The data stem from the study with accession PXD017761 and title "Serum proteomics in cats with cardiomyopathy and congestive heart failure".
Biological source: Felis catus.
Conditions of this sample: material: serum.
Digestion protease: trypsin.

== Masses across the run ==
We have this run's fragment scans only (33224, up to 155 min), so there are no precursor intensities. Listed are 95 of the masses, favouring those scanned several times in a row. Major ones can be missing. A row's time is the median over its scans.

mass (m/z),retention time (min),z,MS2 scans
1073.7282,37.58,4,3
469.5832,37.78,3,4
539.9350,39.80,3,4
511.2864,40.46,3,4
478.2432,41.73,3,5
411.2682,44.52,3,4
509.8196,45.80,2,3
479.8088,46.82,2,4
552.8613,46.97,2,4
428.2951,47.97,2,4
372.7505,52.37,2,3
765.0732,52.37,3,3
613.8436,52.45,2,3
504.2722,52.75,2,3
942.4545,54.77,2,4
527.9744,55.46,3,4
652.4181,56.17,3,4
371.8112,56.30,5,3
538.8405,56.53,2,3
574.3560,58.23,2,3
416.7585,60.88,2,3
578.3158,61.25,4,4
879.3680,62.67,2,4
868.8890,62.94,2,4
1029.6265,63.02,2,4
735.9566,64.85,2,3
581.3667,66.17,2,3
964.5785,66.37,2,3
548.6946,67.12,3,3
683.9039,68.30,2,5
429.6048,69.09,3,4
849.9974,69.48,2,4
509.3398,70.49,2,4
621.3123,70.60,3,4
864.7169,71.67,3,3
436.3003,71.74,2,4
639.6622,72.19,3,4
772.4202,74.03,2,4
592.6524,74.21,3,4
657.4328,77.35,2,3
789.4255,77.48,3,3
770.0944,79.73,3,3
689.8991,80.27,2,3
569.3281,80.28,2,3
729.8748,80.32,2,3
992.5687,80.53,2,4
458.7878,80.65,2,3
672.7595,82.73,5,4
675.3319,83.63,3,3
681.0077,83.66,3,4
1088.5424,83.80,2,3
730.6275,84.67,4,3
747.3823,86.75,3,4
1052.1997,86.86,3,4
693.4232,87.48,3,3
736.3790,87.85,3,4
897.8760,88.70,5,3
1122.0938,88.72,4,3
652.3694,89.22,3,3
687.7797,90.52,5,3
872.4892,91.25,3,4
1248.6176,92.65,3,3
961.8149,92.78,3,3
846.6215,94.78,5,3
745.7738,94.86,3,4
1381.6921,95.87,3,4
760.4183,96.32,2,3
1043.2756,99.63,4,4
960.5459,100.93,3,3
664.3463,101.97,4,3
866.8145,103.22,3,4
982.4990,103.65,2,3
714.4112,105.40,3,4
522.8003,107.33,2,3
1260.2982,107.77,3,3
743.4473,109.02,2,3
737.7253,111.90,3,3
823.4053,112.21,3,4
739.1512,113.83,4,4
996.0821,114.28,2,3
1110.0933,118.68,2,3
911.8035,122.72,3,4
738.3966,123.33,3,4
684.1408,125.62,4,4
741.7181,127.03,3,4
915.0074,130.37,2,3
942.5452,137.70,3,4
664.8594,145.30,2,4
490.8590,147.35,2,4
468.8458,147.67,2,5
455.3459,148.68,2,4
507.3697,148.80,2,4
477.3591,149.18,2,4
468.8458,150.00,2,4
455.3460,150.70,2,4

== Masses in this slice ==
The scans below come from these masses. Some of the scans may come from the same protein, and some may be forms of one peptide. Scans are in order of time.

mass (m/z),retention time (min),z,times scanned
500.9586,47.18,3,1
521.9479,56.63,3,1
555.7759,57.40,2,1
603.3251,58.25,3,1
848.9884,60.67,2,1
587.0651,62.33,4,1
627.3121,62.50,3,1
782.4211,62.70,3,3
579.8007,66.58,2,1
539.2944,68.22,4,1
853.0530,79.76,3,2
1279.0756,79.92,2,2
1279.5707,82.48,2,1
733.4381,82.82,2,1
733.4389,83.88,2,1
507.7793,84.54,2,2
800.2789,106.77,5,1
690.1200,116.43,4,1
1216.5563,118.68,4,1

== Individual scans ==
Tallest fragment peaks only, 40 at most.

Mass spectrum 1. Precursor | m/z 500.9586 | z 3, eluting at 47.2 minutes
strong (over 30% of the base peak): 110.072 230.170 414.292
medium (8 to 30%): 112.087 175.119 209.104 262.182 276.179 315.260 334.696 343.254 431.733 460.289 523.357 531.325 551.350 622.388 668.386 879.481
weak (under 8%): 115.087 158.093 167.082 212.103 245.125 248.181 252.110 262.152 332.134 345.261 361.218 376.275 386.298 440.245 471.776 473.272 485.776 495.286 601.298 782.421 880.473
Possible peptides:
1. (tmt)-LAHAPNHAVVSR (0.99)
Source protein: Serotransferrin (TF, A0ABI7XZV6)
Peak assignments:
175.119	y1
262.152	y2
361.218	y3
460.289	y4
531.325	y5
668.386	y6
334.696	y6^2+
782.421	y7
879.481	y8
440.245	y8^2+
343.254	b1
414.292	b2
551.350	b3
276.179	b3^2+
622.388	b4
485.776	b7^2+
158.093	y1-NH3
245.125	y2-NH3
431.733	y8-NH3^2+
315.260	a1
386.298	a2
523.357	a3
495.286	precursor-NH3^3+
209.104	AH internal
212.103	PN internal
252.110	NH internal
110.072	imm H
112.087	imm R-NH3
230.170	tag ion

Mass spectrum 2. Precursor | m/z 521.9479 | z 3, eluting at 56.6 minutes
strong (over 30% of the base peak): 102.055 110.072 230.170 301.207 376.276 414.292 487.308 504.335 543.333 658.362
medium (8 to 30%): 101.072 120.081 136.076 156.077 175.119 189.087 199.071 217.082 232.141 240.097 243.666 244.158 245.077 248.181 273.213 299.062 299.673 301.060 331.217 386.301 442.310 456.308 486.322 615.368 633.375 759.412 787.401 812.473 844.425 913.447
Possible peptides:
1. (tmt)-AIEDEGSEQK(tmt) (0.99)
Source protein: Serpin family C member 1 (SERPINC1, A0ABI7WBH0)
Peak assignments:
376.276	y1
504.335	y2
633.375	y3
301.207	b1
414.292	b2
543.333	b3
658.362	b4
787.401	b5
844.425	b6
486.322	y2-H2O
487.308	y2-NH3
244.158	y2-NH3^2+
615.368	y3-H2O
913.447	b7-H2O
273.213	a1
759.412	a5
189.087	SE-CO internal
199.071	SE-H2O internal
217.082	SE internal
245.077	ED internal
101.072	imm Q
102.055	imm E
230.170	tag ion

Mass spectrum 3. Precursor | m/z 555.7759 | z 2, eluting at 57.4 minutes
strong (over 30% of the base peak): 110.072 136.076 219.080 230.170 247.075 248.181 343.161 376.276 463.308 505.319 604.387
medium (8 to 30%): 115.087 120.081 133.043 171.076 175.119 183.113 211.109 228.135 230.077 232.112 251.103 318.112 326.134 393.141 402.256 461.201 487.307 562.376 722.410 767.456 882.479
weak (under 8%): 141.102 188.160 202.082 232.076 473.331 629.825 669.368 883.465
Possible peptides:
1. DMAAC(cam)VSK(tmt) (0.99)
Source protein: Serotransferrin (TF, A0ABI7XZV6)
Peak assignments:
376.276	y1
463.308	y2
562.376	y3
722.410	y4
247.075	b2
318.112	b3
219.080	a2
133.043	imm C(cam)
230.170	tag ion

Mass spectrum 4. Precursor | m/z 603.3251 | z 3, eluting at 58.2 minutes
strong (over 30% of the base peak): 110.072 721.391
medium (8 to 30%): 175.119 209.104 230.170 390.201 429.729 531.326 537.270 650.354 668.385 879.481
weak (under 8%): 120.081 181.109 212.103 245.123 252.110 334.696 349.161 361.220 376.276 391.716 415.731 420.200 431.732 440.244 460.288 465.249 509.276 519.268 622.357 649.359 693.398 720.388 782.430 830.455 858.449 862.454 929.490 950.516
Against scan 1, the neutral mass is about 307.10 Da heavier. The peaks in common include scan 1's y3, y4, y5, y6, y6^2+, y7, y8 and y8^2+. Moved by the same mass, divided by the ion's charge: that scan's b1 to 650.354 (b3 here), b2 to 721.391 (b4 here), b3 to 858.449 (b5 here), b3^2+ to 429.729 (b5^2+ here), b4 to 929.490 (b6 here).
Possible peptides:
1. (tmt)-C(cam)FLAHAPNHAVVSR (0.99)
Source protein: Serotransferrin (TF, A0ABI7XZV6)
Peak assignments:
175.119	y1
361.220	y3
460.288	y4
531.326	y5
668.385	y6
334.696	y6^2+
782.430	y7
391.716	y7^2+
879.481	y8
440.244	y8^2+
950.516	y9
390.201	b1
537.270	b2
650.354	b3
721.391	b4
858.449	b5
429.729	b5^2+
929.490	b6
465.249	b6^2+
245.123	y2-NH3
862.454	y8-NH3
431.732	y8-NH3^2+
509.276	a2
622.357	a3
693.398	a4
830.455	a5
181.109	AH-CO internal
209.104	AH internal
212.103	PN internal
252.110	NH internal
349.161	PNH internal
420.200	HAPN internal
519.268	PNHAV internal
110.072	imm H
120.081	imm F
230.170	tag ion

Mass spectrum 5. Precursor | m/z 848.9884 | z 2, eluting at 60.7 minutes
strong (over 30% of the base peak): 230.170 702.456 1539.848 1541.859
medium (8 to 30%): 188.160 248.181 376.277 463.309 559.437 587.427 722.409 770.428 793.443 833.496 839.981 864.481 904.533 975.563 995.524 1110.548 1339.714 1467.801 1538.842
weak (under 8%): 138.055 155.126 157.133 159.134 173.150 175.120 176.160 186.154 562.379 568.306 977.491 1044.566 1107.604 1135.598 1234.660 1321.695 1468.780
Against scan 3, this peptide measures about 586.42 Da heavier. Recurring here: that scan's y1, y2, y3 and y4. Moved by the same mass: that scan's b2 to 833.496 (b3 here), b3 to 904.533 (b4 here).
Possible peptides:
1. (tmt)-K(tmt)DMAAC(cam)VSK(tmt) (0.99)
Source protein: Serotransferrin (TF, A0ABI7XZV6)
Peak assignments:
376.277	y1
463.309	y2
562.379	y3
722.409	y4
793.443	y5
864.481	y6
995.524	y7
1110.548	y8
587.427	b1
702.456	b2
833.496	b3
904.533	b4
975.563	b5
1135.598	b6
568.306	b6^2+
1234.660	b7
1321.695	b8
559.437	a1
1107.604	a6
839.981	precursor-H2O^2+
230.170	tag ion

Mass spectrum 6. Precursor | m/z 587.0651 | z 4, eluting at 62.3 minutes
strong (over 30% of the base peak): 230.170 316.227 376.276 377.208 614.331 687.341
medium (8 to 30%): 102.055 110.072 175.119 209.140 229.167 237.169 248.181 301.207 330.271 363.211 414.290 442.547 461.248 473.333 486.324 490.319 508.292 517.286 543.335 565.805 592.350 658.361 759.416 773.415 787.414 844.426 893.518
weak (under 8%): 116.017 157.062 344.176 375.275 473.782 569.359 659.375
Compared with scan 2, this peptide measures about 781.41 Da heavier. The peaks in common include that scan's b1, b2, b3, b4, b5 and b6.
Possible peptides:
1. (tmt)-AIEDEGSEQK(tmt)IPEATNR (0.99)
Source protein: Serpin family C member 1 (SERPINC1, A0ABI7WBH0)
Peak assignments:
175.119	y1
461.248	y4
687.341	y6
344.176	y6^2+
301.207	b1
414.290	b2
543.335	b3
658.361	b4
787.414	b5
844.426	b6
773.415	b10^2+
102.055	imm E
230.170	tag ion

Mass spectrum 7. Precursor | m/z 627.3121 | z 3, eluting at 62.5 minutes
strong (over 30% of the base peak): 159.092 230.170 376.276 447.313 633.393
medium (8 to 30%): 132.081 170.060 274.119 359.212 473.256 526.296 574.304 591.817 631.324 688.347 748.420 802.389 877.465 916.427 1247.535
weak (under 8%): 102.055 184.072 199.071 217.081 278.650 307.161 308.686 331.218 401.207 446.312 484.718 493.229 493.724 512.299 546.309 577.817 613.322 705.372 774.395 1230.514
Possible peptides:
1. (tmt)-ENTGGNNSEDWAK(tmt) (0.99)
Source protein: Serotransferrin (TF, A0ABI7XZV6)
Peak assignments:
376.276	y1
447.313	y2
633.393	y3
748.420	y4
877.465	y5
359.212	b1
473.256	b2
574.304	b3
631.324	b4
688.347	b5
802.389	b6
916.427	b7
1247.535	b10
308.686	y3-NH3^2+
1230.514	b10-NH3
331.218	a1
546.309	a3
774.395	a6
199.071	SE-H2O internal
217.081	SE internal
102.055	imm E
159.092	imm W
230.170	tag ion

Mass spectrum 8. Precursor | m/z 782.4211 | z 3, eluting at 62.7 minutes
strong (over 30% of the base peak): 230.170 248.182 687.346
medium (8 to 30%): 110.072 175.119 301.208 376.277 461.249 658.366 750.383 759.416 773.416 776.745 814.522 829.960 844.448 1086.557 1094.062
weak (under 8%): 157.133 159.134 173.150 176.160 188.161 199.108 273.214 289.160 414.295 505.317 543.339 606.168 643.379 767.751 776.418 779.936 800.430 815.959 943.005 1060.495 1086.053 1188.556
The same neutral mass as scan 6, at another charge and at about the same time. The peaks in common include that scan's b1, b2, b3, b4, b10^2+, y1, y4 and y6.
Possible peptides:
1. (tmt)-AIEDEGSEQK(tmt)IPEATNR (0.99)
Source protein: Serpin family C member 1 (SERPINC1, A0ABI7WBH0)
Peak assignments:
175.119	y1
289.160	y2
461.249	y4
687.346	y6
800.430	y7
643.379	y9^2+
779.936	y12^2+
844.448	y13^2+
301.208	b1
414.295	b2
543.339	b3
658.366	b4
1060.495	b8
1188.556	b9
773.416	b10^2+
829.960	b11^2+
943.005	b13^2+
1086.053	b16^2+
273.214	a1
776.418	precursor-H2O^3+
776.745	precursor-NH3^3+
230.170	tag ion
1086.557	b16^2+ isotope

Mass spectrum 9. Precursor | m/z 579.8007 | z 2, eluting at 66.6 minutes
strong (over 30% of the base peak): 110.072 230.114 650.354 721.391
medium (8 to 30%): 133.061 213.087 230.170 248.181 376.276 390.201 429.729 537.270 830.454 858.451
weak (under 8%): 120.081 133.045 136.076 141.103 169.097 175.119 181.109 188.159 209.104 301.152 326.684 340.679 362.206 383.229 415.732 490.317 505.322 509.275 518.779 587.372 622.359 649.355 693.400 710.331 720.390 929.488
Relative to scan 4, this peptide measures about 649.37 Da lighter. Shared peaks include scan 4's b1, b2, b3, b4, b5, b5^2+ and b6. Moved by the same mass: that scan's y7 to 133.061 (y1 here), y8 to 230.114 (y2 here), y9 to 301.152 (y3 here).
Possible peptides:
1. (tmt)-C(cam)FLAHAPN (0.99)
Source protein: Serotransferrin (TF, A0ABI7XZV6)
Peak assignments:
133.061	y1
230.114	y2
301.152	y3
390.201	b1
537.270	b2
650.354	b3
721.391	b4
858.451	b5
429.729	b5^2+
929.488	b6
213.087	y2-NH3
362.206	a1
509.275	a2
622.359	a3
693.400	a4
830.454	a5
141.103	AP-CO internal
169.097	AP internal
181.109	AH-CO internal
209.104	AH internal
110.072	imm H
120.081	imm F
133.045	imm C(cam)
230.170	tag ion

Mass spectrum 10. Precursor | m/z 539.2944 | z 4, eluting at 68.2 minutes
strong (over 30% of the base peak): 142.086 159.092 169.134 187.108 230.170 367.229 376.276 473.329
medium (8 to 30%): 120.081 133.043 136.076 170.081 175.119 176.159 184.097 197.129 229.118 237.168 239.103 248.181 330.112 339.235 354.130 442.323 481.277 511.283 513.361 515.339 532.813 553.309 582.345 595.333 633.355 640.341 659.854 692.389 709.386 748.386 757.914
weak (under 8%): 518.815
Possible peptides:
1. (tmt)-HWSPVEDIC(cam)TAK(tmt)PR (0.99)
Source protein: Serpin family C member 1 (SERPINC1, A0ABI7WBH0)
Peak assignments:
175.119	y1
481.277	y6^2+
595.333	y8^2+
659.854	y9^2+
709.386	y10^2+
757.914	y11^2+
367.229	b1
553.309	b2
640.341	b3
339.235	a1
133.043	imm C(cam)
159.092	imm W
230.170	tag ion

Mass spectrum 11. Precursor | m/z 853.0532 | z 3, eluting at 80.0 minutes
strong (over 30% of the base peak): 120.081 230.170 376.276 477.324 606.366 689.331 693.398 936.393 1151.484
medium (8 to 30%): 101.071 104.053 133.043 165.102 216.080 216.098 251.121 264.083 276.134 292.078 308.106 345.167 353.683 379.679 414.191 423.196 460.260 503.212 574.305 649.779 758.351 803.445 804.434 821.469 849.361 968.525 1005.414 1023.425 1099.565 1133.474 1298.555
Possible peptides:
1. (tmt)-TENDC(cam)SSQFC(cam)MFQSETK(tmt) (0.99)
Source protein: Serotransferrin (TF, A0ABI7XZV6)
Peak assignments:
376.276	y1
477.324	y2
606.366	y3
693.398	y4
968.525	y6
1099.565	y7
460.260	b2
574.305	b3
689.331	b4
849.361	b5
936.393	b6
1023.425	b7
1151.484	b8
1298.555	b9
803.445	y5-H2O
804.434	y5-NH3
1005.414	b7-H2O
1133.474	b8-H2O
216.098	SQ internal
264.083	C(cam)M-CO internal
276.134	QF internal
292.078	C(cam)M internal
308.106	FC(cam) internal
101.071	imm Q
104.053	imm M
120.081	imm F
133.043	imm C(cam)
230.170	tag ion

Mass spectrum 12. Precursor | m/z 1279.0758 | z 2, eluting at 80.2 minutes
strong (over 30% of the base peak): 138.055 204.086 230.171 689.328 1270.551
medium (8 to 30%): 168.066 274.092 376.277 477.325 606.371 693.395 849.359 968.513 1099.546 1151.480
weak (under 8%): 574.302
Same neutral mass as scan 11, at another charge and at about the same time. The peaks in common include scan 11's b5, b8, y1, y2, y3, y4, y6 and y7.
Possible peptides:
1. (tmt)-TENDC(cam)SSQFC(cam)MFQSETK(tmt) (0.99)
Source protein: Serotransferrin (TF, A0ABI7XZV6)
Peak assignments:
376.277	y1
477.325	y2
606.371	y3
693.395	y4
968.513	y6
1099.546	y7
574.302	b3
689.328	b4
849.359	b5
1151.480	b8
1270.551	precursor-NH3^2+
230.171	tag ion

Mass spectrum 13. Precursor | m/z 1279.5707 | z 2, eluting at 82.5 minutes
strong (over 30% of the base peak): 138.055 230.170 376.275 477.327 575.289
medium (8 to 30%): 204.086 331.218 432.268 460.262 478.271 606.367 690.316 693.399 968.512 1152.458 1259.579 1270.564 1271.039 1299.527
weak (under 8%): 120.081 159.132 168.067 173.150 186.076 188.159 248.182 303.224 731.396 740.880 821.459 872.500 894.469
Relative to scan 11, the neutral mass is about 0.99 Da heavier. Shared peaks include scan 11's b2, y1, y2, y3, y4 and y6. Moved by the same mass: scan 11's b3 to 575.289, b4 to 690.316, b8 to 1152.458, b9 to 1299.527.
Possible peptides:
1. (tmt)-TEN(deam)DC(cam)SSQFC(cam)MFQSETK(tmt) (0.99)
Source protein: Serotransferrin (TF, A0ABI7XZV6)
Peak assignments:
376.275	y1
477.327	y2
606.367	y3
693.399	y4
821.459	y5
968.512	y6
1259.579	y8
331.218	b1
460.262	b2
575.289	b3
690.316	b4
1152.458	b8
1299.527	b9
303.224	a1
432.268	a2
1270.564	precursor-H2O^2+
1271.039	precursor-NH3^2+
120.081	imm F
230.170	tag ion

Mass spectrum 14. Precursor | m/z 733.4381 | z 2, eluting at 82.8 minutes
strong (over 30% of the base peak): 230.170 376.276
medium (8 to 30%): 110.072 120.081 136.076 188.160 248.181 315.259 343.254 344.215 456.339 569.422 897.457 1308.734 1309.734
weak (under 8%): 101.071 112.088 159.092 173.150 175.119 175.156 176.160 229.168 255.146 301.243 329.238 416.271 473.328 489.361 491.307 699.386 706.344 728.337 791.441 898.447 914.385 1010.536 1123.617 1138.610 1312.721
Possible peptides:
1. (tmt)-LLIYENN(deam)K(tmt) (0.99)
Source protein: Ig lambda variable (A0A291NH73)
Peak assignments:
376.276	y1
491.307	y2
897.457	y5
1010.536	y6
1123.617	y7
343.254	b1
456.339	b2
569.422	b3
315.259	a1
136.076	imm Y
230.170	tag ion

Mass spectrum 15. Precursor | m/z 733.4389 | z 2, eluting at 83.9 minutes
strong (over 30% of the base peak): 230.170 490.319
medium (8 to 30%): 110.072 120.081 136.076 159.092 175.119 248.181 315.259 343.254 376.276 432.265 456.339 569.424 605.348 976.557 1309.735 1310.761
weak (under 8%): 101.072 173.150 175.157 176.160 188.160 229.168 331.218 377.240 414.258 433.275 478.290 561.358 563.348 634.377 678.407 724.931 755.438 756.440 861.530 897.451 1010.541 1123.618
Same precursor as scan 14. A modification may sit on another residue here, which would move the fragments between the two sites. Shared peaks include scan 14's b1, b2, b3, y1, y5, y6 and y7.
Possible peptides:
1. (tmt)-LLIYEN(deam)NK(tmt) (0.99)
Source protein: Ig lambda variable (A0A291NH73)
Peak assignments:
376.276	y1
490.319	y2
605.348	y3
897.451	y5
1010.541	y6
1123.618	y7
343.254	b1
456.339	b2
569.424	b3
861.530	b5
976.557	b6
315.259	a1
724.931	precursor-NH3^2+
136.076	imm Y
230.170	tag ion

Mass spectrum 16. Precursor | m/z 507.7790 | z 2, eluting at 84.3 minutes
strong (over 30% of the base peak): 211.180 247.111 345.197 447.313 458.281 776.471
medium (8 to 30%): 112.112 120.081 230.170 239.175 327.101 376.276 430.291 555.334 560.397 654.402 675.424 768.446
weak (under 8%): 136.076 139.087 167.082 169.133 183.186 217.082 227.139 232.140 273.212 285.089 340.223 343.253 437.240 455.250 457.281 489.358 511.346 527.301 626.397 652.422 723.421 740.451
Possible peptides:
1. (tmt)-DIPVNPM (0.95)
Source protein: Serpin family C member 1 (SERPINC1, A0ABI7WBH0)
Peak assignments:
247.111	y2
345.197	b1
458.281	b2
555.334	b3
654.402	b4
768.446	b5
740.451	a5
230.170	tag ion

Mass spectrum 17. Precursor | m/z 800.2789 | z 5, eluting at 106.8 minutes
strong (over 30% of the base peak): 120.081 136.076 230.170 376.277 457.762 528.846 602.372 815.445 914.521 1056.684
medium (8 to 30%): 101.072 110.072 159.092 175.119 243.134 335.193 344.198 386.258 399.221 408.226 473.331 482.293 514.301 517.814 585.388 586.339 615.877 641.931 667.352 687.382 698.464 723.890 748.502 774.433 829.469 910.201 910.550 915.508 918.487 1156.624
Possible peptides:
1. (tmt)-VAEGTQVLELPFK(tmt)GDDITMVLILPK(tmt)PEK(tmt) (0.90)
Source protein: Serpin family C member 1 (SERPINC1, A0ABI7WBH0)
Peak assignments:
376.277	y1
602.372	y3
1056.684	y5
528.846	y5^2+
585.388	y6^2+
641.931	y7^2+
698.464	y8^2+
910.201	y18^3+
586.339	b4
687.382	b5
815.445	b6
914.521	b7
1156.624	b9
243.134	LE internal
344.198	MVL internal
774.433	PFK(tmt)GD internal
101.072	imm Q
120.081	imm F
230.170	tag ion

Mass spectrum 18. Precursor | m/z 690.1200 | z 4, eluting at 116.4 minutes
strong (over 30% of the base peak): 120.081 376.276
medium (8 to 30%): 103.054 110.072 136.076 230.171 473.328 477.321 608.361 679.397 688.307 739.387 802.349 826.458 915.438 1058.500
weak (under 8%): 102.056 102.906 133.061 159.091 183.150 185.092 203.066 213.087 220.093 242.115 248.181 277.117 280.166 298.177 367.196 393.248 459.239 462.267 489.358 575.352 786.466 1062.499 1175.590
Possible peptides:
1. (tmt)-NDNDNIFLSPLSISTAFAMTK(tmt) (0.99)
Source protein: Serpin family C member 1 (SERPINC1, A0ABI7WBH0)
Peak assignments:
376.276	y1
477.321	y2
608.361	y3
679.397	y4
826.458	y5
459.239	b2
688.307	b4
802.349	b5
915.438	b6
1062.499	b7
1175.590	b8
185.092	SP internal
280.166	LSP-H2O internal
298.177	LSP internal
120.081	imm F
230.171	tag ion

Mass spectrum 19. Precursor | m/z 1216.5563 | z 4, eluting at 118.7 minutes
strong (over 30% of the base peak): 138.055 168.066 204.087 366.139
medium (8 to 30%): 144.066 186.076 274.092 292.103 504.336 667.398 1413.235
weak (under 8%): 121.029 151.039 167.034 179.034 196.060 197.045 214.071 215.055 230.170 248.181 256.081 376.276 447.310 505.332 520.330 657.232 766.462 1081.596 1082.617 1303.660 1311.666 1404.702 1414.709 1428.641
Possible peptides:
1. (tmt)-SITFNETYQDISEVVYGAK(tmt) with an N-glycan of about 2239 Da, composition not settled, taking the precursor as the M+2 isotope peak (0.90)
Source protein: Serpin family C member 1 (SERPINC1, A0ABI7WBH0)
Peak assignments:
376.276	y1
447.310	y2
504.336	y3
667.398	y4
766.462	y5
1081.596	y8
138.055	ox HexNAc fragment
144.066	ox HexNAc fragment
168.066	ox HexNAc-2H2O
186.076	ox HexNAc-H2O
204.087	ox HexNAc
366.139	ox HexHexNAc
1311.666	Y0^2+
1413.235	Y1^2+
230.170	tag ion

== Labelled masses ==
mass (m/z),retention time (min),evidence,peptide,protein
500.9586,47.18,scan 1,(tmt)-LAHAPNHAVVSR,Serotransferrin (A0ABI7XZV6)
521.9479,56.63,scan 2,(tmt)-AIEDEGSEQK(tmt),SERPINC1
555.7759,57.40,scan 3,DMAAC(cam)VSK(tmt),Serotransferrin (A0ABI7XZV6)
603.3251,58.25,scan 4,(tmt)-C(cam)FLAHAPNHAVVSR,Serotransferrin (A0ABI7XZV6)
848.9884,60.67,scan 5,(tmt)-K(tmt)DMAAC(cam)VSK(tmt),Serotransferrin (A0ABI7XZV6)
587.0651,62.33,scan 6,(tmt)-AIEDEGSEQK(tmt)IPEATNR,SERPINC1
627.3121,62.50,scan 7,(tmt)-ENTGGNNSEDWAK(tmt),Serotransferrin (A0ABI7XZV6)
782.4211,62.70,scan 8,(tmt)-AIEDEGSEQK(tmt)IPEATNR,SERPINC1
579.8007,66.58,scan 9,(tmt)-C(cam)FLAHAPN,Serotransferrin (A0ABI7XZV6)
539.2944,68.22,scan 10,(tmt)-HWSPVEDIC(cam)TAK(tmt)PR,SERPINC1
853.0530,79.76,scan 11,(tmt)-TENDC(cam)SSQFC(cam)MFQSETK(tmt),Serotransferrin (A0ABI7XZV6)
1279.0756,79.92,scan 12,(tmt)-TENDC(cam)SSQFC(cam)MFQSETK(tmt),Serotransferrin (A0ABI7XZV6)
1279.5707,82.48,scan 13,(tmt)-TEN(deam)DC(cam)SSQFC(cam)MFQSETK(tmt),Serotransferrin (A0ABI7XZV6)
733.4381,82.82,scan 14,(tmt)-LLIYENN(deam)K(tmt),Ig lambda variable (A0A291NH73)
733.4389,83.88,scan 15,(tmt)-LLIYEN(deam)NK(tmt),Ig lambda variable (A0A291NH73)
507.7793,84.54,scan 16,(tmt)-DIPVNPM,SERPINC1
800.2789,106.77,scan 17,(tmt)-VAEGTQVLELPFK(tmt)GDDITMVLILPK(tmt)PEK(tmt),SERPINC1
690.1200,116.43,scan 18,(tmt)-NDNDNIFLSPLSISTAFAMTK(tmt),SERPINC1
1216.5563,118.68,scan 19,"(tmt)-SITFNETYQDISEVVYGAK(tmt) plus an N-glycan near 2239 Da; its composition is open, taking the precursor as the M+2 isotope peak",SERPINC1

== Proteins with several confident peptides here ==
- Scans 1, 3, 4, 5, 7, 9, 11, 12 and 13: 7 peptides of Serotransferrin (TF, A0ABI7XZV6). These scans cover residues 569-581, 606-628 and 640-656 of its 708 residues.
- Scans 2, 6, 8, 10, 16, 17, 18 and 19: 7 peptides of Serpin family C member 1 (SERPINC1, A0ABI7WBH0). These scans cover residues 32-52, 62-78, 103-123, 183-201 and 295-322 of its 449 residues.